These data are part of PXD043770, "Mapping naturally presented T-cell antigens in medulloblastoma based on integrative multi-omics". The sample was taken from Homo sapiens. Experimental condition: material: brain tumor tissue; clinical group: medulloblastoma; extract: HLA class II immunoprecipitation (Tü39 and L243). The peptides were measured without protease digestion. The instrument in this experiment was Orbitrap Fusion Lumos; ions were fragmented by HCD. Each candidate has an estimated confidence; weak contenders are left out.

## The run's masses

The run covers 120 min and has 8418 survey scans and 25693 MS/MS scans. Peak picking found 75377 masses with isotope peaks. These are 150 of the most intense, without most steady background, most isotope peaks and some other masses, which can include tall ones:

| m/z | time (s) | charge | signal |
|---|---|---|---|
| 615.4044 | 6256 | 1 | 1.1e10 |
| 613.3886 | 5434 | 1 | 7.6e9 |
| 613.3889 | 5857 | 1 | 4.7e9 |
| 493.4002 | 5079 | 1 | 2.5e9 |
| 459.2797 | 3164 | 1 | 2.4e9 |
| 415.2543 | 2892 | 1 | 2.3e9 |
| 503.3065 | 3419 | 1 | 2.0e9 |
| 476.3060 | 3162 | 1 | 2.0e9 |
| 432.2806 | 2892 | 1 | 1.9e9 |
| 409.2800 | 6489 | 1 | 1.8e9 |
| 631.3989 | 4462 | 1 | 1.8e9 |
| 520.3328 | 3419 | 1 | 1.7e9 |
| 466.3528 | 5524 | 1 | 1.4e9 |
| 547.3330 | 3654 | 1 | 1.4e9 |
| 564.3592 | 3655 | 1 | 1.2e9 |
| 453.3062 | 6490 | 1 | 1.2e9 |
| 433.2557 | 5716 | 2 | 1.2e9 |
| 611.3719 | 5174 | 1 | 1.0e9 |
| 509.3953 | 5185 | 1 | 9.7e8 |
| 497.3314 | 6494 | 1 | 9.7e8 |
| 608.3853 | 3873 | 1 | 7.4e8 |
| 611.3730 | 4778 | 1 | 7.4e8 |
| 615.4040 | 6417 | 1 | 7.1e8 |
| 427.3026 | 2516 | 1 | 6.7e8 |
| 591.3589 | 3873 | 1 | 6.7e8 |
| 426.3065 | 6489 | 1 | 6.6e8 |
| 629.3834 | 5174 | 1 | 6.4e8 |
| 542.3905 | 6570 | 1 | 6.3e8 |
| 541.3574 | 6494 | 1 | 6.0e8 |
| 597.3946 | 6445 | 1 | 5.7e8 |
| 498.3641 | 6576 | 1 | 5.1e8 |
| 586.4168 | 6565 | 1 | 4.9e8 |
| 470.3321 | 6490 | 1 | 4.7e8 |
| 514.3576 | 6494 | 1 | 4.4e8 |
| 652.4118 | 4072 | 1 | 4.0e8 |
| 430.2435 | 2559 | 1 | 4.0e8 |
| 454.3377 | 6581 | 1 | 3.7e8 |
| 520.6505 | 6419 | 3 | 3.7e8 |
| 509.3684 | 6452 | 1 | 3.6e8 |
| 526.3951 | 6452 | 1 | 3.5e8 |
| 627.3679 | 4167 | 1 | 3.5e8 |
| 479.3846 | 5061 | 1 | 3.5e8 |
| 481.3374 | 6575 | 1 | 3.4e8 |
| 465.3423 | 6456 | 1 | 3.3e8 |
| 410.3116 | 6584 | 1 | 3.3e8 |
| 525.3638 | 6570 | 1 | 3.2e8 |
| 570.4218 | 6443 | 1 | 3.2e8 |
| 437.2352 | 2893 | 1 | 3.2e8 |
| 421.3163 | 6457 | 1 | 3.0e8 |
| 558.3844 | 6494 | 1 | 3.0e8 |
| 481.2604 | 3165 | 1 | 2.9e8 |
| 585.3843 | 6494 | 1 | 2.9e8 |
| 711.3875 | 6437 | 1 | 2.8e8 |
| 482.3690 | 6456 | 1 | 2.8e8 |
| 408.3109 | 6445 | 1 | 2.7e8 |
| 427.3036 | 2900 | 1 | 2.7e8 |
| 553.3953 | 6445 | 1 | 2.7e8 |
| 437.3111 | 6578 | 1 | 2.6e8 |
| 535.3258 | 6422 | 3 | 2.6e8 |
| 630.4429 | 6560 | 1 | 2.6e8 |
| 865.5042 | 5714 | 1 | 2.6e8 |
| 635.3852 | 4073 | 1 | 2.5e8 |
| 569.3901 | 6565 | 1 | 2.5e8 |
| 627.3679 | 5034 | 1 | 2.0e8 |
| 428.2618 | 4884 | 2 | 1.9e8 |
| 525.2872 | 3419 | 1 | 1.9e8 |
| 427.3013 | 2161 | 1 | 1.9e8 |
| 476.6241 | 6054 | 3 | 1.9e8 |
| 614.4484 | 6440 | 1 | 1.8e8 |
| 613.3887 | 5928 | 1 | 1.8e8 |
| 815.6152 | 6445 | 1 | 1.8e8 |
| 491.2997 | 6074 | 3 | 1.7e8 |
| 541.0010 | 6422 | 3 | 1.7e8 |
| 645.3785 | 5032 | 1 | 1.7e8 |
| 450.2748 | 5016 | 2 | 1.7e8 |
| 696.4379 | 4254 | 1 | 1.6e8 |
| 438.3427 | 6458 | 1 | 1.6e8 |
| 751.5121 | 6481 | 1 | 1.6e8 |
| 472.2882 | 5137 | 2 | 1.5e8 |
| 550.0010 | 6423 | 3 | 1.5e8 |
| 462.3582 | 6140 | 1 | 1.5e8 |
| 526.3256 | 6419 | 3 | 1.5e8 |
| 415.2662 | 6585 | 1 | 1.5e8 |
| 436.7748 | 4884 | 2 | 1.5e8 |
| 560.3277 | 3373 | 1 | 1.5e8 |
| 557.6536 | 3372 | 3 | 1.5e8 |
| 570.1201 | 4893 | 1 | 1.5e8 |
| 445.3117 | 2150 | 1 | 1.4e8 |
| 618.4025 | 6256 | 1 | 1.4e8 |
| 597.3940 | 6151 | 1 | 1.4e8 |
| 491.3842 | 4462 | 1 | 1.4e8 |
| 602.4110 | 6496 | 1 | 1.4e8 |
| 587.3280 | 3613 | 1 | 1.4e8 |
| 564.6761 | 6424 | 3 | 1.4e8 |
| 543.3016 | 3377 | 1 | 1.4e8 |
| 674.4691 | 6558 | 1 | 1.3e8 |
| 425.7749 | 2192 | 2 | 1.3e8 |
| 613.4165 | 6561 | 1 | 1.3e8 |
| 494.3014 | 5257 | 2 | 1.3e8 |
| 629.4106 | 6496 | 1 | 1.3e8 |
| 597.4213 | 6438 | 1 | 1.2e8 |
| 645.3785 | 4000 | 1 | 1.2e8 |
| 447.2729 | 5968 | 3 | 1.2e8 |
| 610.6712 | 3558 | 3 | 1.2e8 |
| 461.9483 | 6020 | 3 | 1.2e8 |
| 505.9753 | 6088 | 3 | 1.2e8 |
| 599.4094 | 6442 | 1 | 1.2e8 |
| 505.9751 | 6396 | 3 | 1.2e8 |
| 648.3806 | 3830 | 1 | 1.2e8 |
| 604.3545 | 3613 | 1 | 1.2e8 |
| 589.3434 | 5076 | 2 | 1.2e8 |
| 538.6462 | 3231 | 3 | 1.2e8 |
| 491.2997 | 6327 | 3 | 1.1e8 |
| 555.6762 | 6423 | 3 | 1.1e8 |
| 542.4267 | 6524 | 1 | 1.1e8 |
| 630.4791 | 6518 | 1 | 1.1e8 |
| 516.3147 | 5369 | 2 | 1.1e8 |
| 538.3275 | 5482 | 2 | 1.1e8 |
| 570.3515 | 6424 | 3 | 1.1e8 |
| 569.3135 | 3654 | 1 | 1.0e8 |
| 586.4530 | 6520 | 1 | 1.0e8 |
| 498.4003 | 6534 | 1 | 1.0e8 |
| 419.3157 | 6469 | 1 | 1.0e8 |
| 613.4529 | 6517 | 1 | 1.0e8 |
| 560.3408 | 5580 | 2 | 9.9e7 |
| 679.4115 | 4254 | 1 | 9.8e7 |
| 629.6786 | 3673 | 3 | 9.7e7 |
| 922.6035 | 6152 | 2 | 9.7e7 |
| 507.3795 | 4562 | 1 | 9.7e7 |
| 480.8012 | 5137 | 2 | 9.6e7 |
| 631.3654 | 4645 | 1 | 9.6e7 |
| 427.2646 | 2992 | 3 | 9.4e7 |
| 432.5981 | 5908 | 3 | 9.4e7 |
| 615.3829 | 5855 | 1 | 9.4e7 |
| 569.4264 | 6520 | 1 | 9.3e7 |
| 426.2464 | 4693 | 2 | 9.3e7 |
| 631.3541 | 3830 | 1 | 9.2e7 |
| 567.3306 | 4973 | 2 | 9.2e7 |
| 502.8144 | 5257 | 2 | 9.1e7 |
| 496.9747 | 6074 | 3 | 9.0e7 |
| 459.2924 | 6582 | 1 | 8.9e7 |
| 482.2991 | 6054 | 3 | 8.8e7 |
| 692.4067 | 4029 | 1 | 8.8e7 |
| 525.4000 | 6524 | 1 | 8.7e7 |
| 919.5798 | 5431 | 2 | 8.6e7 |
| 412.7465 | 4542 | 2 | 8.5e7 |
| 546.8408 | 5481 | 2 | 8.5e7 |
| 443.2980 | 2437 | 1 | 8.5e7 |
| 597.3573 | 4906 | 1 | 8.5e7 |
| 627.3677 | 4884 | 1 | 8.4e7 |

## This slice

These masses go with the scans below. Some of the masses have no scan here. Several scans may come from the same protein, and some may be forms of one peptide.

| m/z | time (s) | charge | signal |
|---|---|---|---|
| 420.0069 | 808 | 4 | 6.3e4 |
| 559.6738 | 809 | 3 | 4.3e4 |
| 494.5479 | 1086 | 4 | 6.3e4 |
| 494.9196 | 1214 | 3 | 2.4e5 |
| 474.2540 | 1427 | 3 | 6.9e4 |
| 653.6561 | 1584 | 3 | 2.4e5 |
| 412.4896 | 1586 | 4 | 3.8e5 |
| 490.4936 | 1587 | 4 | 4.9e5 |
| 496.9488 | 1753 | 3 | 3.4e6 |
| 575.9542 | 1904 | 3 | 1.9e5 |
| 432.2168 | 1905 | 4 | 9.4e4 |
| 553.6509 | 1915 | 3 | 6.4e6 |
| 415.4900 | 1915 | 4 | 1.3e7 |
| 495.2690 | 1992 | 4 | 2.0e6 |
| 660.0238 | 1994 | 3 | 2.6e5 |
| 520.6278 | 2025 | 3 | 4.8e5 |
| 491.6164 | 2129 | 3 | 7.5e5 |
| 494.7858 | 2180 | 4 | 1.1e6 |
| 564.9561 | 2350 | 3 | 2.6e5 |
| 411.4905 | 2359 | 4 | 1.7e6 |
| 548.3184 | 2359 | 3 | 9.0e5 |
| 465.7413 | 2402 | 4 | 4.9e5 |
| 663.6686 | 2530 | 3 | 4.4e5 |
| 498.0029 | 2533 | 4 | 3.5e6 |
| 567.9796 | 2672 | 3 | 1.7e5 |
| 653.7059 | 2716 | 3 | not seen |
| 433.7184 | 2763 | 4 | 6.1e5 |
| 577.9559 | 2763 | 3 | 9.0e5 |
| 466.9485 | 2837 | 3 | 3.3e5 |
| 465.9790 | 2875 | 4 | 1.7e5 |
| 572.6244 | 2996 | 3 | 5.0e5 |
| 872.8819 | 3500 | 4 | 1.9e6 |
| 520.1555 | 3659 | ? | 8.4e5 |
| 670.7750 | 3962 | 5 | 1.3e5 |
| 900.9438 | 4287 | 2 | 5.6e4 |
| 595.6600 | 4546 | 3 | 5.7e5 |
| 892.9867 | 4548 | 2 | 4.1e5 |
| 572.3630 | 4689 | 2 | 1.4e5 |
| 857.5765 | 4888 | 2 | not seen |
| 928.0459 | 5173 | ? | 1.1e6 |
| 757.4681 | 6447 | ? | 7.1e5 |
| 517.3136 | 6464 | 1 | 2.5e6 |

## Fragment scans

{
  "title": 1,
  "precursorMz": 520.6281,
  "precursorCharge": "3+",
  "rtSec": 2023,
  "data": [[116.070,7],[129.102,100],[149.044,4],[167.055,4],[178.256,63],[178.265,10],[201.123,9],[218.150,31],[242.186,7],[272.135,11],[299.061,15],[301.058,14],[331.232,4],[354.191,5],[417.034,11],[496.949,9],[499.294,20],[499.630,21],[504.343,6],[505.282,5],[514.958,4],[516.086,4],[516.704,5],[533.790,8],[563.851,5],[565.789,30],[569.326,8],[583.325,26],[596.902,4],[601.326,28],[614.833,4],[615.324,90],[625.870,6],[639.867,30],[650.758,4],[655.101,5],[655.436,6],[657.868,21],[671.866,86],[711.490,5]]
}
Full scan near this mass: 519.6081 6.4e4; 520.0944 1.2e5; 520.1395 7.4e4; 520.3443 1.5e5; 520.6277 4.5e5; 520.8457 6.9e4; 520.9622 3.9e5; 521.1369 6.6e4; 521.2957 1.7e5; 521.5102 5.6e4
Possible sequences:
1) RDM[Oxidation]RQTVAVGVIKA, 90%
From: Elongation factor 1-alpha 1 (EEF1A1, P68104) (or a close relative)
Marked peaks:
m/z 218.150: y2
m/z 331.232: y3
m/z 272.135: b2
m/z 565.789: b10++
m/z 615.324: b11++
m/z 671.866: b12++
m/z 201.123: y2-NH3
m/z 499.294: parent-CH4SO+++
m/z 499.630: parent-CH4SO+++ iso1

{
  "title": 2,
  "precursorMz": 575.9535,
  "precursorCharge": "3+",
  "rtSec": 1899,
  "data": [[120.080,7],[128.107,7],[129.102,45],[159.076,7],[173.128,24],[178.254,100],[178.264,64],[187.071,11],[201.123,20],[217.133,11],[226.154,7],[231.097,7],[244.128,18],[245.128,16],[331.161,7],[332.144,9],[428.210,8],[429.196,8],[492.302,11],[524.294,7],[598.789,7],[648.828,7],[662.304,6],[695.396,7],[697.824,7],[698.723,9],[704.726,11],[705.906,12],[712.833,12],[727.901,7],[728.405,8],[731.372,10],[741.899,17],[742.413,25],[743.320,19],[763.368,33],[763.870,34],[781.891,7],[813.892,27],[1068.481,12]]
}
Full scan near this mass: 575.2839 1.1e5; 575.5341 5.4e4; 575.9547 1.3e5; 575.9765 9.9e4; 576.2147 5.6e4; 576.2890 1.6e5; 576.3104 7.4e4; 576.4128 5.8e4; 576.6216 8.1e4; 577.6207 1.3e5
Possible sequences:
1) VTTEVKSVEM[Oxidation]HHEAL, 90%
From: Elongation factor 1-alpha 1 (EEF1A1, P68104) (or a close relative)
Marked peaks:
m/z 1068.481: y9
m/z 598.789: y10++
m/z 763.368: y13++
m/z 813.892: y14++
m/z 201.123: b2
m/z 731.372: y13-CH4SO++
m/z 781.891: y14-CH4SO++
m/z 173.128: a2
m/z 332.144: int. TTE
m/z 763.870: y13++ iso1

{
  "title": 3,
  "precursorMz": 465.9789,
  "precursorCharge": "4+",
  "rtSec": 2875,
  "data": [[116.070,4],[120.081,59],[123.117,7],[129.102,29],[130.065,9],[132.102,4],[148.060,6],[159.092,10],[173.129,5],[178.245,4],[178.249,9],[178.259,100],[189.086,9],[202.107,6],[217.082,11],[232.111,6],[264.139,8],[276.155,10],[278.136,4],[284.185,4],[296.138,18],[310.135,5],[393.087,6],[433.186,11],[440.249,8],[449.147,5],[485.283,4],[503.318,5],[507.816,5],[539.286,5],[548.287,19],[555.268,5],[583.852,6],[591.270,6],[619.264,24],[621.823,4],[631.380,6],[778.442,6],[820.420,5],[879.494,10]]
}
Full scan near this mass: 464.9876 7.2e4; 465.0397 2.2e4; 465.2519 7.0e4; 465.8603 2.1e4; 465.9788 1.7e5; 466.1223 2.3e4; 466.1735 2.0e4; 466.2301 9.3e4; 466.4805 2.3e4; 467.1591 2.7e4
Possible sequences:
1) M[Oxidation]REWFSETFQKVKE, 99%
From: Apolipoprotein C-I (APOC1, P02654)
Marked peaks:
m/z 148.060: y1
m/z 276.155: y2
m/z 503.318: y4
m/z 631.380: y5
m/z 778.442: y6
m/z 879.494: y7
m/z 440.249: y7++
m/z 548.287: y9++
m/z 621.823: y10++
m/z 433.186: b3
m/z 619.264: b4
m/z 310.135: b4++
m/z 539.286: y9-H2O++
m/z 555.268: b4-CH4SO
m/z 591.270: a4
m/z 189.086: int. SE-CO
m/z 217.082: int. SE
m/z 120.081: immonium F
m/z 159.092: immonium W

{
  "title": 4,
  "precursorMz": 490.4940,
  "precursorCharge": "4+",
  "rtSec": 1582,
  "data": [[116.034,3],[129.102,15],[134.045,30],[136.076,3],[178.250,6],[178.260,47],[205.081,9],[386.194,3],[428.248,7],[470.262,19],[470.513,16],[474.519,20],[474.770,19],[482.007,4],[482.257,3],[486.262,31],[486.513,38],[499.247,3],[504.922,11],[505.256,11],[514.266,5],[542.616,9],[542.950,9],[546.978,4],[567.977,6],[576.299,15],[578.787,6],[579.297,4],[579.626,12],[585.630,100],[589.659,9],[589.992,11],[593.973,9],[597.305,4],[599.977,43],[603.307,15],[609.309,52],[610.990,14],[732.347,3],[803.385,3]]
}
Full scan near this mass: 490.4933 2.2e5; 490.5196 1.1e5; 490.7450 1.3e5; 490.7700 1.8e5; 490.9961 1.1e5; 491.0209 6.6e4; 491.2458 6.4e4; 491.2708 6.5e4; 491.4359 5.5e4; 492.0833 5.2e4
Possible sequences:
1) EERKRAQEEAERLEAD, 99%
From: Ezrin (EZR, P15311)
Marked peaks:
m/z 134.045: y1
m/z 205.081: y2
m/z 603.307: y5
m/z 732.347: y6
m/z 803.385: y7
m/z 514.266: b8++
m/z 578.787: b9++
m/z 386.194: b9+++
m/z 504.922: b12+++
m/z 542.616: b13+++
m/z 585.630: b14+++
m/z 609.309: b15+++
m/z 116.034: y1-H2O
m/z 505.256: b8-H2O++
m/z 542.950: b13+++ iso1

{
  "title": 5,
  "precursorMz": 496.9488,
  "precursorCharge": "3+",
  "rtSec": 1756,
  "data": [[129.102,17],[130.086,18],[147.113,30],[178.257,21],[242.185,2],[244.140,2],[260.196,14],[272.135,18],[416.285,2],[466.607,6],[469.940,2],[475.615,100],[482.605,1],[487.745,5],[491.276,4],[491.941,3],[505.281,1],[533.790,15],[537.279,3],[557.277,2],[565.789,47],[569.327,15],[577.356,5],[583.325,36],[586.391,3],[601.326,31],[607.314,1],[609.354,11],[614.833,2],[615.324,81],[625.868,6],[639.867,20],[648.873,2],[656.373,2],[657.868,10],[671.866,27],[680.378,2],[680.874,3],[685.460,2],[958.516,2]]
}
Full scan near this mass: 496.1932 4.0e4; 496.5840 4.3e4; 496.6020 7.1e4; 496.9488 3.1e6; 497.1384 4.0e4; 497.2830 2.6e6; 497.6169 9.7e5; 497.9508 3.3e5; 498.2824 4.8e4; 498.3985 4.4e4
Compared with scan 1, the neutral mass is about 71.04 Da lighter. Shared peaks include scan 1's b2, b10++, b11++ and b12++. Shifted by that mass: that scan's y2 to 147.113 (y1 here), y3 to 260.196 (y2 here).
Possible sequences:
1) RDM[Oxidation]RQTVAVGVIK, 99%
From: Elongation factor 1-alpha 1 (EEF1A1, P68104) (or a close relative)
Marked peaks:
m/z 147.113: y1
m/z 260.196: y2
m/z 416.285: y4
m/z 586.391: y6
m/z 685.460: y7
m/z 609.354: y11++
m/z 272.135: b2
m/z 487.745: b8++
m/z 537.279: b9++
m/z 565.789: b10++
m/z 615.324: b11++
m/z 671.866: b12++
m/z 129.102: y1-H2O
m/z 130.086: y1-NH3
m/z 242.185: y2-H2O
m/z 577.356: y11-CH4SO++
m/z 657.868: y12-H2O++
m/z 557.277: b10-NH3++
m/z 244.140: a2
m/z 475.615: parent-CH4SO+++
m/z 491.276: parent-NH3+++

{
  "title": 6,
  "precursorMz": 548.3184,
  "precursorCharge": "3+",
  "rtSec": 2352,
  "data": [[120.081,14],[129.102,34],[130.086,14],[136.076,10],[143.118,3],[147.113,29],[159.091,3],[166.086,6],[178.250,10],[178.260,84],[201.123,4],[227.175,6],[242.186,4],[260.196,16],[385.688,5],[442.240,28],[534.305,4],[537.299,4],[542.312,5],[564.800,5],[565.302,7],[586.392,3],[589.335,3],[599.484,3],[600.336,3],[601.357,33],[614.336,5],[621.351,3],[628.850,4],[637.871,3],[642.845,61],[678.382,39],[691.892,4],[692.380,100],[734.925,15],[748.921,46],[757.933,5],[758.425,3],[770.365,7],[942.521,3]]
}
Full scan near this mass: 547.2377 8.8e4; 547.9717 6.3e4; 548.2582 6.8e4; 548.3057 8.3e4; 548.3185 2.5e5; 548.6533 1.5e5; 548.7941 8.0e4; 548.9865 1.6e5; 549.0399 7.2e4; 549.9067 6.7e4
Against scan 5, the neutral mass is about 154.11 Da heavier. Recurring here: scan 5's y1, y2 and y6. Moved by the same mass, divided by the ion's charge: scan 5's b8++ to 564.800 (b10++ here), b9++ to 614.336 (b11++ here), b10++ to 642.845 (b12++ here), b11++ to 692.380 (b13++ here), b12++ to 748.921 (b14++ here).
Possible sequences:
1) AVRDMRQTVAVGVIK, 99%
From: Elongation factor 1-alpha 1 (EEF1A1, P68104) (or a close relative)
Marked peaks:
m/z 147.113: y1
m/z 260.196: y2
m/z 586.392: y6
m/z 601.357: y11++
m/z 442.240: b4
m/z 564.800: b10++
m/z 614.336: b11++
m/z 642.845: b12++
m/z 692.380: b13++
m/z 748.921: b14++
m/z 129.102: y1-H2O
m/z 130.086: y1-NH3
m/z 242.186: y2-H2O
m/z 143.118: a2
m/z 542.312: parent-H2O+++
m/z 201.123: int. TV
m/z 565.302: b10++ iso1

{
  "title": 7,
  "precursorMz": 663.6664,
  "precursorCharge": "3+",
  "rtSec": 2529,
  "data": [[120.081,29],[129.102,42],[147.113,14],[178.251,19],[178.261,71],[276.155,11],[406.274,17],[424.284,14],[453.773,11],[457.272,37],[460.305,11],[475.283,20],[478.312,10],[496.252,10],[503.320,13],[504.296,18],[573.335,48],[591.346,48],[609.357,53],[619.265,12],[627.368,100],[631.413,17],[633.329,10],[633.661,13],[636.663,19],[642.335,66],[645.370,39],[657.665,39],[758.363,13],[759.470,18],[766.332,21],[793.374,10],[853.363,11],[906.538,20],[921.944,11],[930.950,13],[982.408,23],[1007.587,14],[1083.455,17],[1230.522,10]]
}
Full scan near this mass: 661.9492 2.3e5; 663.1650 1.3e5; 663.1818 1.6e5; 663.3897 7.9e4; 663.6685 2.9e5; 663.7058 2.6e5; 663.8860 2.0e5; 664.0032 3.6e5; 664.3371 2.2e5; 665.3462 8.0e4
Relative to scan 3, this peptide measures about 128.09 Da heavier. The peaks in common include that scan's b4. Moved by the same mass: that scan's y1 to 276.155 (y2 here), y4 to 631.413 (y5 here), y5 to 759.470 (y6 here), y6 to 906.538 (y7 here), y7 to 1007.587 (y8 here).
Possible sequences:
1) M[Oxidation]REWFSETFQKVKEK, 98%
From: Apolipoprotein C-I (APOC1, P02654)
Marked peaks:
m/z 147.113: y1
m/z 276.155: y2
m/z 503.320: y4
m/z 631.413: y5
m/z 759.470: y6
m/z 906.538: y7
m/z 453.773: y7++
m/z 1007.587: y8
m/z 504.296: y8++
m/z 619.265: b4
m/z 766.332: b5
m/z 853.363: b6
m/z 982.408: b7
m/z 1083.455: b8
m/z 1230.522: b9
m/z 793.374: b12++
m/z 921.944: b14++
m/z 129.102: y1-H2O
m/z 642.335: parent-CH4SO+++
m/z 657.665: parent-H2O+++
m/z 120.081: immonium F

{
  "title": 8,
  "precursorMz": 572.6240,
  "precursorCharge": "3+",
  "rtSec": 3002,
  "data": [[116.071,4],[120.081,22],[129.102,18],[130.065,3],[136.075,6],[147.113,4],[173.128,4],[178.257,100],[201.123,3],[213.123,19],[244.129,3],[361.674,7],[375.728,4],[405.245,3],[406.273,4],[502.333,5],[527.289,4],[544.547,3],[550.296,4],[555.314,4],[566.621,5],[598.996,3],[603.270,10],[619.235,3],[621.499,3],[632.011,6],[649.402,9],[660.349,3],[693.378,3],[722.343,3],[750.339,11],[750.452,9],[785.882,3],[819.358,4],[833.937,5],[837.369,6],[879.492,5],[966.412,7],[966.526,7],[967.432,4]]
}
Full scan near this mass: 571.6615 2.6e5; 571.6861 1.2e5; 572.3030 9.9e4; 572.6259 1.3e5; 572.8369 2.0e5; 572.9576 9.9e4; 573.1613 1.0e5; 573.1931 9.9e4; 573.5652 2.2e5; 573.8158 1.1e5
Possible sequences:
1) MREWFSETFQKVK, 99%
From: Apolipoprotein C-I (APOC1, P02654)
Marked peaks:
m/z 147.113: y1
m/z 502.333: y4
m/z 649.402: y5
m/z 750.452: y6
m/z 375.728: y6++
m/z 879.492: y7
m/z 966.526: y8
m/z 603.270: b4
m/z 750.339: b5
m/z 837.369: b6
m/z 966.412: b7
m/z 129.102: y1-H2O
m/z 819.358: b6-H2O
m/z 722.343: a5
m/z 566.621: parent-H2O+++
m/z 120.081: immonium F

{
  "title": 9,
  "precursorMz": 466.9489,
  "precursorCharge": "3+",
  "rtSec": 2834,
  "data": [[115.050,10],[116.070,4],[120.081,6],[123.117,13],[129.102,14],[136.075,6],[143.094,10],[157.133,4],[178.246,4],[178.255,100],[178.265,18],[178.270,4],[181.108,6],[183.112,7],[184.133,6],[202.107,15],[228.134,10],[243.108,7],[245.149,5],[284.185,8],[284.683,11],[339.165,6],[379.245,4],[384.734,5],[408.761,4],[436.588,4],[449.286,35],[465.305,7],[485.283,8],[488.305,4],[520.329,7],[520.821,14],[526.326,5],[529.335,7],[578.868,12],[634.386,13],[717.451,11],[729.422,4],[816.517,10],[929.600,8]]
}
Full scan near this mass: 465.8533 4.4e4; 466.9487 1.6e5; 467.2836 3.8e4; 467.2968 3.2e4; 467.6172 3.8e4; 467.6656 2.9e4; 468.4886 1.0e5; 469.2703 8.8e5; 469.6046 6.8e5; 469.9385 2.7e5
Possible sequences:
1) GGQVQIVTKKIDL, 99%
From: Microtubule-associated protein 2 (MAP2, P11137)
Marked peaks:
m/z 488.305: y4
m/z 717.451: y6
m/z 816.517: y7
m/z 408.761: y7++
m/z 929.600: y8
m/z 465.305: y8++
m/z 529.335: y9++
m/z 578.868: y10++
m/z 115.050: b2
m/z 243.108: b3
m/z 520.329: y9-H2O++
m/z 520.821: y9-NH3++
m/z 634.386: y11-NH3++

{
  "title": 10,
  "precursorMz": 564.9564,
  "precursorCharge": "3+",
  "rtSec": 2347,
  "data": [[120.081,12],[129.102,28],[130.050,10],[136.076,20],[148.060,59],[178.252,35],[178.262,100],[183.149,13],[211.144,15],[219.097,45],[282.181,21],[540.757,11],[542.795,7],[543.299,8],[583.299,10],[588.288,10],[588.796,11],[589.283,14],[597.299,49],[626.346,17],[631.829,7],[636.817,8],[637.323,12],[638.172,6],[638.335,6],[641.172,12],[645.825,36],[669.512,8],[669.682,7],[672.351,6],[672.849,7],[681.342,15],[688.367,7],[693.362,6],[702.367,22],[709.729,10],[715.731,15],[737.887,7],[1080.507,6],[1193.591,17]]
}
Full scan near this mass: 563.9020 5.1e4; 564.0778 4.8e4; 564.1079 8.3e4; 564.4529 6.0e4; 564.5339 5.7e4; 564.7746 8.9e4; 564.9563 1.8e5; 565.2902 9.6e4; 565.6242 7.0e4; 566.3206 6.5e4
Possible sequences:
1) EAQHKDQTAALPLAAE, 90%
From: Microtubule-associated protein 2 (MAP2, P11137)
Marked peaks:
m/z 148.060: y1
m/z 219.097: y2
m/z 1080.507: b10
m/z 540.757: b10++
m/z 1193.591: b11
m/z 597.299: b11++
m/z 645.825: b12++
m/z 702.367: b13++
m/z 737.887: b14++
m/z 130.050: y1-H2O
m/z 588.288: b11-H2O++
m/z 636.817: b12-H2O++
m/z 693.362: b13-H2O++
m/z 183.149: int. LP-CO
m/z 211.144: int. LP
m/z 282.181: int. ALP
m/z 637.323: b12-H2O++ iso1

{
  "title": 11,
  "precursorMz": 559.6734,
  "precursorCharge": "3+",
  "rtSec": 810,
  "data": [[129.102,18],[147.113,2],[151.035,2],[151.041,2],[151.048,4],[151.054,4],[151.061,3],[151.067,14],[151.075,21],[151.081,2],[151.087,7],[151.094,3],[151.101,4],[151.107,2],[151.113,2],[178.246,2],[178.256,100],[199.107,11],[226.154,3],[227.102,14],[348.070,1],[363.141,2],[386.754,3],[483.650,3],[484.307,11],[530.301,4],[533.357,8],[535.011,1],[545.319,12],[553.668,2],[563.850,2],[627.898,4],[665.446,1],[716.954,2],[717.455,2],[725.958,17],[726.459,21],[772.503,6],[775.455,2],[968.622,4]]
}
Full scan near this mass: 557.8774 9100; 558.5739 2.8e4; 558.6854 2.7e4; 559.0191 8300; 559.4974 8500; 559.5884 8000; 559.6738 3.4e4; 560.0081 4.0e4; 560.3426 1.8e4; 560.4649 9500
Possible sequences:
1) PEPVKSAPVPKKGSKK, 90%
From: Histone H2B type 1-M (H2BC14, Q99879)
Marked peaks:
m/z 147.113: y1
m/z 772.503: y7
m/z 386.754: y7++
m/z 968.622: y9
m/z 563.850: y11++
m/z 627.898: y12++
m/z 725.958: y14++
m/z 484.307: y14+++
m/z 227.102: b2
m/z 129.102: y1-H2O
m/z 716.954: y14-H2O++
m/z 199.107: a2
m/z 553.668: parent-H2O+++
m/z 717.455: y14-H2O++ iso1
m/z 726.459: y14++ iso1

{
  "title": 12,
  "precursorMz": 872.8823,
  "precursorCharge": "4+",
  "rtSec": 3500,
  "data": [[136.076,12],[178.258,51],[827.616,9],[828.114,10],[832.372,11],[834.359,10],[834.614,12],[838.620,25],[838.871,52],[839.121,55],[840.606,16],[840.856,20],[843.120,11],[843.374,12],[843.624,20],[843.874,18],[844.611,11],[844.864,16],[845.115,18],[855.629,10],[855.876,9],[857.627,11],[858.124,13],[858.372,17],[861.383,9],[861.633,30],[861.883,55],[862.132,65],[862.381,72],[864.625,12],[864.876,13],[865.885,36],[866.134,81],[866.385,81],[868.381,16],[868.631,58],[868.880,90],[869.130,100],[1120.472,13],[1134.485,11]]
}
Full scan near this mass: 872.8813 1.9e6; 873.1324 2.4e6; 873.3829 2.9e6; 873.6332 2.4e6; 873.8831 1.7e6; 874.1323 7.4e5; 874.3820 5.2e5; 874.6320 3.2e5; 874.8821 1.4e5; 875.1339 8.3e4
Possible sequences: no peptide assigned

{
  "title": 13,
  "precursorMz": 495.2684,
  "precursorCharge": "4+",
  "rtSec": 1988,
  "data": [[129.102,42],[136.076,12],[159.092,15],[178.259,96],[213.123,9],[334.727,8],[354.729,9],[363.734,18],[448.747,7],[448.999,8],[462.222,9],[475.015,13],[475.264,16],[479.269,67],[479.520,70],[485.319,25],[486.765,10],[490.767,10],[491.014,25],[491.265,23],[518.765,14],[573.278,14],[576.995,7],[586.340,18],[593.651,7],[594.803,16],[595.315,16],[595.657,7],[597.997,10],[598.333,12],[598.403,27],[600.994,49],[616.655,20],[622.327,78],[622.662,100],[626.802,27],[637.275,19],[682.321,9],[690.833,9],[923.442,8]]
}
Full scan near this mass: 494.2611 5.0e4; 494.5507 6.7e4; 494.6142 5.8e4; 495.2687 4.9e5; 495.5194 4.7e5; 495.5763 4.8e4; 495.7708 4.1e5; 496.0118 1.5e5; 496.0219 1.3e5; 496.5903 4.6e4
Possible sequences:
1) ISRIKQSELSAKM[Oxidation]REW, 90%
From: Apolipoprotein C-I (APOC1, P02654)
Marked peaks:
m/z 637.275: y4
m/z 923.442: y7
m/z 462.222: y7++
m/z 518.765: y8++
m/z 626.802: y10++
m/z 690.833: y11++
m/z 622.327: y15+++
m/z 598.403: b5
m/z 363.734: b6++
m/z 573.278: y4-CH4SO
m/z 486.765: y8-CH4SO++
m/z 594.803: y10-CH4SO++
m/z 682.321: y11-NH3++
m/z 354.729: b6-H2O++
m/z 479.269: parent-CH4SO++++
m/z 490.767: parent-H2O++++
m/z 491.014: parent-NH3++++
m/z 485.319: int. SRIK
m/z 159.092: immonium W
m/z 479.520: parent-CH4SO++++ iso1
m/z 491.265: parent-NH3++++ iso1
m/z 622.662: y15+++ iso1

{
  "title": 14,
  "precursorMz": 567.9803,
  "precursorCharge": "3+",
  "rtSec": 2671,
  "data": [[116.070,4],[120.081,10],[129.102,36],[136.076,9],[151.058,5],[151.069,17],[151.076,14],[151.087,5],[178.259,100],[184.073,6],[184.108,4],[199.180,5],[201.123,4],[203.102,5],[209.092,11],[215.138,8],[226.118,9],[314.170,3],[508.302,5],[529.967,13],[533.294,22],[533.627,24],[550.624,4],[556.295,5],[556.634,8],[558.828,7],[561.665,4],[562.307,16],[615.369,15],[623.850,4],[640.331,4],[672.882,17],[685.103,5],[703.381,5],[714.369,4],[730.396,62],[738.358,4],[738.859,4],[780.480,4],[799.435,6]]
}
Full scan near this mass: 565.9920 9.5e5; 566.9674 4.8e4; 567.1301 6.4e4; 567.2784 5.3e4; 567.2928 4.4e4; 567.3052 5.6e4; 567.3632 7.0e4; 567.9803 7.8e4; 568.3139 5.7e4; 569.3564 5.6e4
Possible sequences:
1) NKDDLTLSRSLGLGGR, 90%
From: Microtubule-associated protein 2 (MAP2, P11137)
Marked peaks:
m/z 508.302: y10++
m/z 558.828: y11++
m/z 615.369: y12++
m/z 672.882: y13++
m/z 730.396: y14++
m/z 529.967: y15+++
m/z 226.118: b2-NH3
m/z 562.307: parent-NH3+++

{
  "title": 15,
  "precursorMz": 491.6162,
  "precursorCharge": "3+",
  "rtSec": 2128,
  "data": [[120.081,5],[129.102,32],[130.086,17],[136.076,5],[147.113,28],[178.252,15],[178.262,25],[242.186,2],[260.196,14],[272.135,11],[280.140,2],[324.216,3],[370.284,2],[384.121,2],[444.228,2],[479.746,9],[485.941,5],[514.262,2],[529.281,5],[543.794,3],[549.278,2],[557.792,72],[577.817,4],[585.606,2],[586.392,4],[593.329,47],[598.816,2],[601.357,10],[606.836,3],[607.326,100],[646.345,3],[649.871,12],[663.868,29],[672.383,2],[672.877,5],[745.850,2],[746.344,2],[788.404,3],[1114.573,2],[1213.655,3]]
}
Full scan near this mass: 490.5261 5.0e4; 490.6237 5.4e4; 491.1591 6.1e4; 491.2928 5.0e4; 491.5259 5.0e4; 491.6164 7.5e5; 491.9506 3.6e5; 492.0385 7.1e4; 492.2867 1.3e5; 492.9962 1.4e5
Compared with scan 5, this peptide measures about 16.00 Da lighter. The peaks in common include scan 5's b2, y1, y2 and y6. Shifted by that mass, divided by the ion's charge: scan 5's b8++ to 479.746, b9++ to 529.281, b10++ to 557.792, b11++ to 607.326, b12++ to 663.868.
Possible sequences:
1) RDMRQTVAVGVIK, 99%
From: Elongation factor 1-alpha 1 (EEF1A1, P68104) (or a close relative)
Marked peaks:
m/z 147.113: y1
m/z 260.196: y2
m/z 586.392: y6
m/z 601.357: y11++
m/z 272.135: b2
m/z 280.140: b4++
m/z 444.228: b7++
m/z 479.746: b8++
m/z 529.281: b9++
m/z 1114.573: b10
m/z 557.792: b10++
m/z 1213.655: b11
m/z 607.326: b11++
m/z 663.868: b12++
m/z 129.102: y1-H2O
m/z 130.086: y1-NH3
m/z 242.186: y2-H2O
m/z 649.871: y12-H2O++
m/z 549.278: b10-NH3++
m/z 598.816: b11-NH3++
m/z 485.941: parent-NH3+++

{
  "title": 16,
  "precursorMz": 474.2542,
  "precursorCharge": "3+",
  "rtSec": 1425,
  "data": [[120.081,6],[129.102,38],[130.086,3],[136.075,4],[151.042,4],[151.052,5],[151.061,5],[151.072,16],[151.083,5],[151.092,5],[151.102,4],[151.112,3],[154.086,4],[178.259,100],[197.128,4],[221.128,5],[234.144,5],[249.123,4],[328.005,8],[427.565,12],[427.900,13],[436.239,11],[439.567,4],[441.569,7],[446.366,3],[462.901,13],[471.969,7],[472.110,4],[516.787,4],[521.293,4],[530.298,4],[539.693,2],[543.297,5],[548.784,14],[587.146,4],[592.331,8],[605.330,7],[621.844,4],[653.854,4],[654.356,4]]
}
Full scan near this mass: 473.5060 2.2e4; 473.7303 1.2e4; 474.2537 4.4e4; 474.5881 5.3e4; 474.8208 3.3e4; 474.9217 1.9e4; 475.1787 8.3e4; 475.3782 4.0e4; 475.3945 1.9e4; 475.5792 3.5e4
Possible sequences:
1) NPIM[Oxidation]QTKASSISK, 90%
From: WD repeat-containing protein 91 (WDR91, A4D1P6)
Marked peaks:
m/z 234.144: y2
m/z 521.293: y5
m/z 592.331: y6
m/z 548.784: y10++
m/z 605.330: y11++
m/z 653.854: y12++
m/z 436.239: y12+++
m/z 129.102: y1-H2O
m/z 130.086: y1-NH3
m/z 516.787: y10-CH4SO++
m/z 654.356: y12++ iso1

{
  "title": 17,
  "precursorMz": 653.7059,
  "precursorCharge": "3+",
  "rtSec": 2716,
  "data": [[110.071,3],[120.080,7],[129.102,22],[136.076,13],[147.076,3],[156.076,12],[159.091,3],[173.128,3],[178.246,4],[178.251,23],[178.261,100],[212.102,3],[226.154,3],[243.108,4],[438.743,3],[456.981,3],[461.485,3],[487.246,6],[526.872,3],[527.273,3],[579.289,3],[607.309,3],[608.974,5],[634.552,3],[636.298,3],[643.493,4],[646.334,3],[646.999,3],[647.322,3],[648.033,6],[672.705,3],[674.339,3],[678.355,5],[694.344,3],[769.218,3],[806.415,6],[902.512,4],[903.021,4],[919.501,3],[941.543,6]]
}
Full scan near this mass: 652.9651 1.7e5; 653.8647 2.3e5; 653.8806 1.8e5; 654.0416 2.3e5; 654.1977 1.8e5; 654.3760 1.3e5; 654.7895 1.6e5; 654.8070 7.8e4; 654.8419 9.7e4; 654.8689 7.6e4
Possible sequences:
1) [Gln->pyro-Glu]-QPKGGQVQIVTKKIDLSH, 90%
From: Microtubule-associated protein 2 (MAP2, P11137)
Marked peaks:
m/z 156.076: y1
m/z 243.108: y2
m/z 941.543: y8
m/z 579.289: b6
m/z 678.355: b7
m/z 806.415: b8
m/z 919.501: b9
m/z 902.512: b17++
m/z 648.033: parent-NH3+++
m/z 110.071: immonium H
m/z 903.021: b17++ iso1

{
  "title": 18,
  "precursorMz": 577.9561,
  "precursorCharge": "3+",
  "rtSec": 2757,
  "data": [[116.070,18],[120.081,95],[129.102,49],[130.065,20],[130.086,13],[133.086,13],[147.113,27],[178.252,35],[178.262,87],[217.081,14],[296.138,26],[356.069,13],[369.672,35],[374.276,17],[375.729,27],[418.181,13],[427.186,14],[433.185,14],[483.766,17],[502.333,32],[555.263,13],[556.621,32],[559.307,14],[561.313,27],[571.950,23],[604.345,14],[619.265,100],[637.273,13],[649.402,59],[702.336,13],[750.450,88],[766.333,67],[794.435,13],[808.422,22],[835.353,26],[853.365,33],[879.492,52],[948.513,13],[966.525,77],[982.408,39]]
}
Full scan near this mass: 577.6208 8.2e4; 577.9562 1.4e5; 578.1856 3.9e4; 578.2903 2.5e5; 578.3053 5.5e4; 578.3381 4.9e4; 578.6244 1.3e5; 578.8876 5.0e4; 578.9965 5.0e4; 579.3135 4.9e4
Compared with scan 8, the neutral mass is about 16.00 Da heavier. Recurring here: scan 8's y1, y4, y5, y6, y6++, y7 and y8. Moved by the same mass: that scan's b4 to 619.265, b5 to 766.333, b6 to 853.365, b7 to 982.408.
Possible sequences:
1) M[Oxidation]REWFSETFQKVK, 99%
From: Apolipoprotein C-I (APOC1, P02654)
Marked peaks:
m/z 147.113: y1
m/z 374.276: y3
m/z 502.333: y4
m/z 649.402: y5
m/z 750.450: y6
m/z 375.729: y6++
m/z 879.492: y7
m/z 966.525: y8
m/z 483.766: y8++
m/z 433.185: b3
m/z 619.265: b4
m/z 766.333: b5
m/z 853.365: b6
m/z 427.186: b6++
m/z 982.408: b7
m/z 129.102: y1-H2O
m/z 130.086: y1-NH3
m/z 948.513: y8-H2O
m/z 555.263: b4-CH4SO
m/z 702.336: b5-CH4SO
m/z 835.353: b6-H2O
m/z 418.181: b6-H2O++
m/z 556.621: parent-CH4SO+++
m/z 571.950: parent-H2O+++
m/z 217.081: int. SE
m/z 120.081: immonium F

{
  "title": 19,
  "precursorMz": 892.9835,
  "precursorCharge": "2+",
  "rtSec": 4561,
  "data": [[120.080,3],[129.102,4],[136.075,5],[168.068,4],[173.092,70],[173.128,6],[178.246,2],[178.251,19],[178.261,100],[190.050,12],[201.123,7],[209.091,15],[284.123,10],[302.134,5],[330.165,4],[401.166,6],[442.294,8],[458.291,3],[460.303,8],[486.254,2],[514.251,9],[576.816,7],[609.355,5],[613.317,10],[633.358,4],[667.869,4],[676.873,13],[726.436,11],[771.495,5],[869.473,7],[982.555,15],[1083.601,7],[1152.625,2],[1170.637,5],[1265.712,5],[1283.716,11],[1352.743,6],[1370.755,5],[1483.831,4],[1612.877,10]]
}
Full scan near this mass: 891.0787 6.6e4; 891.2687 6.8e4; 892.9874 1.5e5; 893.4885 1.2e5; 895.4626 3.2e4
Possible sequences:
1) SPSEIVKQITSISIEPG, 99%
From: Small ribosomal subunit protein uS10 (RPS20, P60866)
Marked peaks:
m/z 173.092: y2
m/z 302.134: y3
m/z 401.166: b4
m/z 514.251: b5
m/z 613.317: b6
m/z 869.473: b8
m/z 982.555: b9
m/z 1083.601: b10
m/z 1170.637: b11
m/z 1283.716: b12
m/z 1370.755: b13
m/z 1483.831: b14
m/z 1612.877: b15
m/z 284.123: y3-H2O
m/z 1152.625: b11-H2O
m/z 576.816: b11-H2O++
m/z 1265.712: b12-H2O
m/z 633.358: b12-H2O++
m/z 1352.743: b13-H2O
m/z 676.873: b13-H2O++
m/z 486.254: a5
m/z 173.128: int. SI-CO
m/z 201.123: int. SI
m/z 330.165: int. SEI

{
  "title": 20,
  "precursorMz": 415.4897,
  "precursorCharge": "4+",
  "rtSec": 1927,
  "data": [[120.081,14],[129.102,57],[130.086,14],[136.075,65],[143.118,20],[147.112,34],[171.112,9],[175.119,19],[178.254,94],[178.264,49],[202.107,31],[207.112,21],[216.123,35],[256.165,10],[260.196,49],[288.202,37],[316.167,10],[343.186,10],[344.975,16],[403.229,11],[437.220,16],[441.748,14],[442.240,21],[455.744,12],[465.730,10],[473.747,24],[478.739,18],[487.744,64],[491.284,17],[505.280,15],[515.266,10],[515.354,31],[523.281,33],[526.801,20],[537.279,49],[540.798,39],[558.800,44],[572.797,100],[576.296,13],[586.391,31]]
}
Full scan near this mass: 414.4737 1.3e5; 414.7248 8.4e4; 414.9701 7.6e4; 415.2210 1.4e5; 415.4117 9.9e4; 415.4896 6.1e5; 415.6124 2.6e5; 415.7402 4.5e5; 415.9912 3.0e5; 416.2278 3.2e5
Relative to scan 6, the neutral mass is about 16.00 Da heavier. The peaks in common include that scan's b4, y1, y2 and y6. Moved by the same mass, divided by the ion's charge: that scan's b10++ to 572.797.
Possible sequences:
1) AVRDM[Oxidation]RQTVAVGVIK, 99%
From: Elongation factor 1-alpha 1 (EEF1A1, P68104) (or a close relative)
Marked peaks:
m/z 147.112: y1
m/z 260.196: y2
m/z 515.354: y5
m/z 586.391: y6
m/z 171.112: b2
m/z 442.240: b4
m/z 437.220: b7++
m/z 487.744: b8++
m/z 537.279: b9++
m/z 572.797: b10++
m/z 129.102: y1-H2O
m/z 130.086: y1-NH3
m/z 478.739: b8-H2O++
m/z 143.118: a2
m/z 256.165: int. VGV

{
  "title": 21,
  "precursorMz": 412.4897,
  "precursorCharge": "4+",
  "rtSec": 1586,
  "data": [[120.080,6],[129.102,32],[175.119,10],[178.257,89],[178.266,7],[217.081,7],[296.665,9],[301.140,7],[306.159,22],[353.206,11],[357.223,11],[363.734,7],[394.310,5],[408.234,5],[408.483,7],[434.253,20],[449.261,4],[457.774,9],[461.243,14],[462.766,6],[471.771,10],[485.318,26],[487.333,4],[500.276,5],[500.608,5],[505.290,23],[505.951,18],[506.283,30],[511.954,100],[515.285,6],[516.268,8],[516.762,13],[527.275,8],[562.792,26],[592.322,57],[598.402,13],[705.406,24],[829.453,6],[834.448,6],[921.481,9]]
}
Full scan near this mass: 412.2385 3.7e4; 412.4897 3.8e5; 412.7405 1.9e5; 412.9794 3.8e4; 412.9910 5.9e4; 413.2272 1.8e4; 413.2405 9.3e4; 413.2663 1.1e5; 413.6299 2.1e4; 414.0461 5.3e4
Compared with scan 13, the neutral mass is about 331.11 Da lighter. Recurring here: that scan's b5 and b6++. Moved by the same mass, divided by the ion's charge: scan 13's y4 to 306.159 (y2 here), y7 to 592.322 (y5 here), y7++ to 296.665 (y5++ here), y8++ to 353.206 (y6++ here), y10++ to 461.243 (y8++ here).
Possible sequences:
1) ISRIKQSELSAKMR, 99%
From: Apolipoprotein C-I (APOC1, P02654)
Marked peaks:
m/z 175.119: y1
m/z 306.159: y2
m/z 434.253: y3
m/z 505.290: y4
m/z 592.322: y5
m/z 296.665: y5++
m/z 705.406: y6
m/z 353.206: y6++
m/z 834.448: y7
m/z 921.481: y8
m/z 461.243: y8++
m/z 511.954: y13+++
m/z 357.223: b3
m/z 598.402: b5
m/z 363.734: b6++
m/z 471.771: b8++
m/z 516.268: y9-H2O++
m/z 516.762: y9-NH3++
m/z 462.766: b8-H2O++
m/z 408.234: parent-NH3++++
m/z 217.081: int. SE
m/z 485.318: int. SRIK
m/z 408.483: parent-NH3++++ iso1

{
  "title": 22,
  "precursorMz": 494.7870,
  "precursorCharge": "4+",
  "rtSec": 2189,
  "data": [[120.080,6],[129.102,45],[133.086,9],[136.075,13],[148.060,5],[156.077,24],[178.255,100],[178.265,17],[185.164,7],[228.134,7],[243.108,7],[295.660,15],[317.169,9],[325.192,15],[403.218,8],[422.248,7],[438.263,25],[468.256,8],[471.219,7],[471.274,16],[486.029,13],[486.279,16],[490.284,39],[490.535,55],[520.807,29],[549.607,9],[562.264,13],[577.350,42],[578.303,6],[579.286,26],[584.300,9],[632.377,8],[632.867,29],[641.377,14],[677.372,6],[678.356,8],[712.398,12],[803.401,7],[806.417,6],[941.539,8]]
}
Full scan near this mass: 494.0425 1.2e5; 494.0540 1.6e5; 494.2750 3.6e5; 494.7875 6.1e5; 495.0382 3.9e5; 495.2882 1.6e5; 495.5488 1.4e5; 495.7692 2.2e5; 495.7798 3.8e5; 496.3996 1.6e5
Relative to scan 17, this peptide measures about 17.02 Da heavier. Recurring here: scan 17's y1, y2 and y8.
Possible sequences:
1) QPKGGQVQIVTKKIDLSH, 99%
From: Microtubule-associated protein 2 (MAP2, P11137)
Marked peaks:
m/z 156.077: y1
m/z 243.108: y2
m/z 471.219: y4
m/z 584.300: y5
m/z 712.398: y6
m/z 941.539: y8
m/z 471.274: y8++
m/z 520.807: y9++
m/z 577.350: y10++
m/z 641.377: y11++
m/z 468.256: b5
m/z 632.867: b12++
m/z 422.248: b12+++
m/z 632.377: y11-H2O++
m/z 578.303: b6-H2O
m/z 579.286: b6-NH3
m/z 677.372: b7-H2O
m/z 678.356: b7-NH3
m/z 806.417: b8-NH3
m/z 403.218: b8-H2O++
m/z 490.284: parent-H2O++++
m/z 490.535: parent-NH3++++
m/z 228.134: int. QV

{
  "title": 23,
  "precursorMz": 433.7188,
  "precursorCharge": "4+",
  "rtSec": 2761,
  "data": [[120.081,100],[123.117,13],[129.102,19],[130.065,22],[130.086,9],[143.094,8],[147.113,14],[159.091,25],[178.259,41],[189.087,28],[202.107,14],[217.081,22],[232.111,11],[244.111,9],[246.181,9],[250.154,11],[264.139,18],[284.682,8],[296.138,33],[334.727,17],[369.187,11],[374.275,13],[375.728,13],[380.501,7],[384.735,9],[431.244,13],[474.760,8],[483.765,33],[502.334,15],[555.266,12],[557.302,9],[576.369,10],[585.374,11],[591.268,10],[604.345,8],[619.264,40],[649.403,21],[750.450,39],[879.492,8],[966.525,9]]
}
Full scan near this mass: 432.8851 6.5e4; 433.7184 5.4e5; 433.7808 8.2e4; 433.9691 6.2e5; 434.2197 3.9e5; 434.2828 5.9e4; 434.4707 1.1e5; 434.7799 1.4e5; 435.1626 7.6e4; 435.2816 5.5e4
The same neutral mass as scan 18, in a different charge state and at about the same time. The peaks in common include scan 18's y3, y4, y5, y6, y6++, y7, y8 and y8++.
Possible sequences:
1) M[Oxidation]REWFSETFQKVK, 98%
From: Apolipoprotein C-I (APOC1, P02654)
Marked peaks:
m/z 147.113: y1
m/z 246.181: y2
m/z 374.275: y3
m/z 502.334: y4
m/z 649.403: y5
m/z 750.450: y6
m/z 375.728: y6++
m/z 879.492: y7
m/z 966.525: y8
m/z 483.765: y8++
m/z 557.302: y9++
m/z 619.264: b4
m/z 129.102: y1-H2O
m/z 130.086: y1-NH3
m/z 431.244: y7-H2O++
m/z 474.760: y8-H2O++
m/z 369.187: b3-CH4SO
m/z 555.266: b4-CH4SO
m/z 591.268: a4
m/z 189.087: int. SE-CO
m/z 217.081: int. SE
m/z 120.081: immonium F
m/z 159.091: immonium W

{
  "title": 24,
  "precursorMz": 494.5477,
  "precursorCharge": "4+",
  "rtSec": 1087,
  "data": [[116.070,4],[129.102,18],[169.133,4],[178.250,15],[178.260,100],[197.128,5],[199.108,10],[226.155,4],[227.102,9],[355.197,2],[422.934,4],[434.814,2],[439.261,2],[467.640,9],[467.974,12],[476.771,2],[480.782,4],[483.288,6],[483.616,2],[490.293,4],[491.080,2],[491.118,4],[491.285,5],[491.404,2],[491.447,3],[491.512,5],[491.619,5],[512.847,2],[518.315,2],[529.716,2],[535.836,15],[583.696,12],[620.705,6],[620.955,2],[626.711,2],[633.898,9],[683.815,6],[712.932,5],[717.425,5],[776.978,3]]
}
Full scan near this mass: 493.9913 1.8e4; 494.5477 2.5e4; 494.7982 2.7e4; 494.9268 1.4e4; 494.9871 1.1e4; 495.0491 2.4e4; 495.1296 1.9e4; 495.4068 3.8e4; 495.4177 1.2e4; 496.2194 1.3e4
Compared with scan 11, this peptide measures about 298.16 Da heavier. Recurring here: scan 11's b2. Shifted by that mass, divided by the ion's charge: scan 11's y7++ to 535.836 (y10++ here), y11++ to 712.932 (y14++ here), y12++ to 776.978 (y15++ here), y14+++ to 583.696 (y17+++ here).
Possible sequences:
1) PEPVKSAPVPKKGSKKAIN, 90%
From: Histone H2B type 1-M (H2BC14, Q99879)
Marked peaks:
m/z 717.425: y7
m/z 535.836: y10++
m/z 633.898: y12++
m/z 422.934: y12+++
m/z 712.932: y14++
m/z 776.978: y15++
m/z 583.696: y17+++
m/z 626.711: y18+++
m/z 227.102: b2
m/z 355.197: b7++
m/z 439.261: b13+++
m/z 199.108: a2
m/z 490.293: parent-NH3++++
m/z 483.288: int. PVKSA

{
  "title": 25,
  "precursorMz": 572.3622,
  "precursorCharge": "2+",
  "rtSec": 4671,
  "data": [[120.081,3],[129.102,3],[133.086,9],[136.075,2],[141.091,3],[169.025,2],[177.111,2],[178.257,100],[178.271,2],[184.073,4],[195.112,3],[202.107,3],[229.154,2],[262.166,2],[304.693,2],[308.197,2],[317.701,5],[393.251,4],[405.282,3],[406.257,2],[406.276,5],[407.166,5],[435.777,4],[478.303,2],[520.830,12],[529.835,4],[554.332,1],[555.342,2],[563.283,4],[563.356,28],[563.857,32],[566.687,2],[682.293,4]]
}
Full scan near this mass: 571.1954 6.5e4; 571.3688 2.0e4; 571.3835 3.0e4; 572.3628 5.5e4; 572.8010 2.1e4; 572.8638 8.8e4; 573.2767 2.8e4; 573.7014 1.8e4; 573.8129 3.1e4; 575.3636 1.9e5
Possible sequences: unidentified

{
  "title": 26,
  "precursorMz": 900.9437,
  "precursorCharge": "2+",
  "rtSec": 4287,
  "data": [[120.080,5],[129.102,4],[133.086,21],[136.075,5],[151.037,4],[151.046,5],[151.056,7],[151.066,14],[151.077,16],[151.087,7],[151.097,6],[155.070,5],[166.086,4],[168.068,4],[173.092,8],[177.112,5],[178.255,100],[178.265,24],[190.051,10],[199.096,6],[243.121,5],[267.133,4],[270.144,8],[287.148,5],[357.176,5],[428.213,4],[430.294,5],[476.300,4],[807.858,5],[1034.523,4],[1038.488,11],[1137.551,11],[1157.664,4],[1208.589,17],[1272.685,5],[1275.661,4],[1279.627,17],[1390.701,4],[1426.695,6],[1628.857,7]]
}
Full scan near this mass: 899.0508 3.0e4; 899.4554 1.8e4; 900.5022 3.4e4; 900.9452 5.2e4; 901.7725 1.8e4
Possible sequences:
1) SSLSFAAVDRLQDSGTF, 99%
From: Inactive tyrosine-protein kinase 7 (PTK7, Q13308)
Marked peaks:
m/z 166.086: y1
m/z 267.133: y2
m/z 1038.488: y9
m/z 1137.551: y10
m/z 1208.589: y11
m/z 1279.627: y12
m/z 1426.695: y13
m/z 1034.523: b10
m/z 1275.661: b12
m/z 1390.701: b13
m/z 270.144: b3-H2O
m/z 357.176: b4-H2O
m/z 120.080: immonium F

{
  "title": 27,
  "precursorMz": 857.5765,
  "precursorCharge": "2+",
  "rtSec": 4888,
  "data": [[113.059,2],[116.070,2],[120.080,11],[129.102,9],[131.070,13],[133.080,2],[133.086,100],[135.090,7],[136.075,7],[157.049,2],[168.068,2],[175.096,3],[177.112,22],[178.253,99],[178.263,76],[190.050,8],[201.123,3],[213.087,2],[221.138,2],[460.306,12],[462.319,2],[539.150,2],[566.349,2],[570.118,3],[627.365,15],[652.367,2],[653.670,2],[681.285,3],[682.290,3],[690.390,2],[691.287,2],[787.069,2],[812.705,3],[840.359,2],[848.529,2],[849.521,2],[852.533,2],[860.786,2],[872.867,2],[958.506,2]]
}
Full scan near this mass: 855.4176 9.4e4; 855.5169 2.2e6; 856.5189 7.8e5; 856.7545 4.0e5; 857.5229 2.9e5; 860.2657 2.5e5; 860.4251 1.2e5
Possible sequences: no confident match

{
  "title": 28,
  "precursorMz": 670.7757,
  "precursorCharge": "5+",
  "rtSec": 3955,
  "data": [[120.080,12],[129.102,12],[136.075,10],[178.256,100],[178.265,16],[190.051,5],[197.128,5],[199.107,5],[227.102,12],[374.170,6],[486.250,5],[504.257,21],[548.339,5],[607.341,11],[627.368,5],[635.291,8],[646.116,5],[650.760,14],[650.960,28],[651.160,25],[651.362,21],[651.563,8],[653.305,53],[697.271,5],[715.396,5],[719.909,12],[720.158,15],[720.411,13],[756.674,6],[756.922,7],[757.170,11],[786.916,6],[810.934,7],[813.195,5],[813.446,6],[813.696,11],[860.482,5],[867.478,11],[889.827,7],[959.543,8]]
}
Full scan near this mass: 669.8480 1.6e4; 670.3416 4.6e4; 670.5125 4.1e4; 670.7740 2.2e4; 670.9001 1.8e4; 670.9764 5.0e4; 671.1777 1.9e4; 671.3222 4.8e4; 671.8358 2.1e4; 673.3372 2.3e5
Possible sequences: no reliable match

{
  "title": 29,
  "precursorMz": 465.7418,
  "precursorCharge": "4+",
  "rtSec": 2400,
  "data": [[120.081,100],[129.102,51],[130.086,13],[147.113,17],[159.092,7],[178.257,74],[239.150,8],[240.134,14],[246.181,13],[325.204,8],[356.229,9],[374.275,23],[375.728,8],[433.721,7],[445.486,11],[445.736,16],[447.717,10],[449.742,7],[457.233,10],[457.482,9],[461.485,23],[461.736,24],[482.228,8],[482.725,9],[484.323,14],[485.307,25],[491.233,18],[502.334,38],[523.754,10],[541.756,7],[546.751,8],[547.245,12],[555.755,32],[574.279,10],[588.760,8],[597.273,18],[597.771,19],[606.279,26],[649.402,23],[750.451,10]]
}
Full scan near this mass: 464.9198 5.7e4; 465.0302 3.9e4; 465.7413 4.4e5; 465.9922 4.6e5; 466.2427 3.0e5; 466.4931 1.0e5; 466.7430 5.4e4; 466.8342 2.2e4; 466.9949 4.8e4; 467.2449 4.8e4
Relative to scan 18, the neutral mass is about 128.09 Da heavier. Shared peaks include that scan's y1, y3, y4, y5, y6 and y6++. Moved by the same mass, divided by the ion's charge: scan 18's b6++ to 491.233 (b7++ here).
Possible sequences:
1) KM[Oxidation]REWFSETFQKVK, 98%
From: Apolipoprotein C-I (APOC1, P02654)
Marked peaks:
m/z 147.113: y1
m/z 246.181: y2
m/z 374.275: y3
m/z 502.334: y4
m/z 649.402: y5
m/z 325.204: y5++
m/z 750.451: y6
m/z 375.728: y6++
m/z 433.721: y13++++
m/z 447.717: b6++
m/z 491.233: b7++
m/z 555.755: b8++
m/z 606.279: b9++
m/z 129.102: y1-H2O
m/z 130.086: y1-NH3
m/z 484.323: y4-H2O
m/z 485.307: y4-NH3
m/z 482.228: b7-H2O++
m/z 482.725: b7-NH3++
m/z 546.751: b8-H2O++
m/z 547.245: b8-NH3++
m/z 597.273: b9-H2O++
m/z 597.771: b9-NH3++
m/z 449.742: parent-CH4SO++++
m/z 461.485: parent-NH3++++
m/z 356.229: int. QKV
m/z 120.081: immonium F
m/z 159.092: immonium W
m/z 461.736: parent-NH3++++ iso1

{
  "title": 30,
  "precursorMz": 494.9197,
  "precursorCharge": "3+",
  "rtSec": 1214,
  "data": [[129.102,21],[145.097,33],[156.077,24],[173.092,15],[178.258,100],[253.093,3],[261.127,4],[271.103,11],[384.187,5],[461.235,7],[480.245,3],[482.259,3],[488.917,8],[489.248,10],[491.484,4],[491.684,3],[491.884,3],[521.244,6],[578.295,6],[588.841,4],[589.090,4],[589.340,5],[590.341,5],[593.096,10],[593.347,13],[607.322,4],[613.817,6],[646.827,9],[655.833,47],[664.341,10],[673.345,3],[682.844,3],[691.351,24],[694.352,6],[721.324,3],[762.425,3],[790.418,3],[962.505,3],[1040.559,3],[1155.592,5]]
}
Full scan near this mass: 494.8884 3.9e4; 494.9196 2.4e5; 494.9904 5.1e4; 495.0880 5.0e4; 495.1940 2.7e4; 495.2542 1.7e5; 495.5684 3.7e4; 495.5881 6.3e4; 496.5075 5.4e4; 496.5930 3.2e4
Possible sequences:
1) TAGFRTKAEHLDH, 99%
From: Phosphoacetylglucosamine mutase (PGM3, O95394)
Marked peaks:
m/z 156.077: y1
m/z 271.103: y2
m/z 384.187: y3
m/z 521.244: y4
m/z 261.127: y4++
m/z 721.324: y6
m/z 655.833: y11++
m/z 691.351: y12++
m/z 461.235: y12+++
m/z 173.092: b2
m/z 762.425: b7
m/z 962.505: b9
m/z 664.341: b12++
m/z 253.093: y2-H2O
m/z 646.827: y11-H2O++
m/z 682.844: y12-NH3++
m/z 145.097: a2
m/z 488.917: parent-H2O+++
m/z 489.248: parent-NH3+++

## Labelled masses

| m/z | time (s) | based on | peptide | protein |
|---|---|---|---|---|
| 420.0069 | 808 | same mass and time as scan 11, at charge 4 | PEPVKSAPVPKKGSKK | H2BC14 |
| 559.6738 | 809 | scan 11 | PEPVKSAPVPKKGSKK | H2BC14 |
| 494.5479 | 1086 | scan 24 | PEPVKSAPVPKKGSKKAIN | H2BC14 |
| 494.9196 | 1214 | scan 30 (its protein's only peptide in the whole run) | TAGFRTKAEHLDH | PGM3 (rests on one peptide) |
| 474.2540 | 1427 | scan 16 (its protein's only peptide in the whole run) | NPIM[Oxidation]QTKASSISK | WDR91 (rests on one peptide) |
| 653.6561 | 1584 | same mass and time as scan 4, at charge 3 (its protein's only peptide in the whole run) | EERKRAQEEAERLEAD | EZR (rests on one peptide) |
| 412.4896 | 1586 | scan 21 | ISRIKQSELSAKMR | APOC1 |
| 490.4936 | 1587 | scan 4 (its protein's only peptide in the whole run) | EERKRAQEEAERLEAD | EZR (rests on one peptide) |
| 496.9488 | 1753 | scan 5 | RDM[Oxidation]RQTVAVGVIK | EEF1A1 (or a close relative) |
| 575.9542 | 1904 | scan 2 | VTTEVKSVEM[Oxidation]HHEAL | EEF1A1 (or a close relative) |
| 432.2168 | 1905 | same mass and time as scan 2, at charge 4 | VTTEVKSVEM[Oxidation]HHEAL | EEF1A1 (or a close relative) |
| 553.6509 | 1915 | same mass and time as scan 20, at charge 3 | AVRDM[Oxidation]RQTVAVGVIK | EEF1A1 (or a close relative) |
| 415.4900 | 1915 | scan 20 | AVRDM[Oxidation]RQTVAVGVIK | EEF1A1 (or a close relative) |
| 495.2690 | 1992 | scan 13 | ISRIKQSELSAKM[Oxidation]REW | APOC1 |
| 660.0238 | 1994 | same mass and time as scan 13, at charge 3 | ISRIKQSELSAKM[Oxidation]REW | APOC1 |
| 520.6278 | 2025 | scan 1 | RDM[Oxidation]RQTVAVGVIKA | EEF1A1 (or a close relative) |
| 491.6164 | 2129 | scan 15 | RDMRQTVAVGVIK | EEF1A1 (or a close relative) |
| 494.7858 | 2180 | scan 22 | QPKGGQVQIVTKKIDLSH | MAP2 |
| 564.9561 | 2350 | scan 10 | EAQHKDQTAALPLAAE | MAP2 |
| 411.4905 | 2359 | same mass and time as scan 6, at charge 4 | AVRDMRQTVAVGVIK | EEF1A1 (or a close relative) |
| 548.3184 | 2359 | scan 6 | AVRDMRQTVAVGVIK | EEF1A1 (or a close relative) |
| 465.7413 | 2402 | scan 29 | KM[Oxidation]REWFSETFQKVK | APOC1 |
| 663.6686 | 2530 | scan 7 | M[Oxidation]REWFSETFQKVKEK | APOC1 |
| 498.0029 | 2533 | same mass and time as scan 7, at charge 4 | M[Oxidation]REWFSETFQKVKEK | APOC1 |
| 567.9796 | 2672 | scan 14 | NKDDLTLSRSLGLGGR | MAP2 |
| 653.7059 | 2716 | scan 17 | [Gln->pyro-Glu]-QPKGGQVQIVTKKIDLSH | MAP2 |
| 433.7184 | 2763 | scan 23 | M[Oxidation]REWFSETFQKVK | APOC1 |
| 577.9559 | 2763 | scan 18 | M[Oxidation]REWFSETFQKVK | APOC1 |
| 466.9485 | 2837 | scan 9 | GGQVQIVTKKIDL | MAP2 |
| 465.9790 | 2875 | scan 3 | M[Oxidation]REWFSETFQKVKE | APOC1 |
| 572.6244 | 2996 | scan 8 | MREWFSETFQKVK | APOC1 |
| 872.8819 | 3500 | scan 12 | unknown | - |
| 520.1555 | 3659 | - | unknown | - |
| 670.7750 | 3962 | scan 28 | unknown | - |
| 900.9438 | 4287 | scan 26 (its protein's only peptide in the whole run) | SSLSFAAVDRLQDSGTF | PTK7 (rests on one peptide) |
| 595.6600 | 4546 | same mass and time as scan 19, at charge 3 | SPSEIVKQITSISIEPG | RPS20 |
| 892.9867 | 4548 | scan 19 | SPSEIVKQITSISIEPG | RPS20 |
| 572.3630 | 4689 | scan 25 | unknown | - |
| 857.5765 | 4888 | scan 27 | unknown | - |
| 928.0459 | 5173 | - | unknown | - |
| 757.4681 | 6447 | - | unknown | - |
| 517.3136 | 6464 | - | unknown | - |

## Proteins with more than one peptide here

- Scans 1, 2, 5, 6, 15 and 20: 4 peptides of Elongation factor 1-alpha 1 (EEF1A1, P68104). These scans cover residues 285-299 and 425-440 of its 462 residues. Each could also come from a close relative.
- Scans 3, 7, 8, 13, 18, 21, 23 and 29: 6 peptides of Apolipoprotein C-I (APOC1, P02654). These scans cover residues 52-78 of its 83 residues.
- Scans 9, 10, 14, 17 and 22: 4 peptides of Microtubule-associated protein 2 (MAP2, P11137). These scans cover residues 113-128, 677-692 and 1686-1703 of its 1827 residues.
- Scans 11 and 24: 2 peptides of Histone H2B type 1-M (H2BC14, Q99879). These scans cover residues 2-20 of its 126 residues.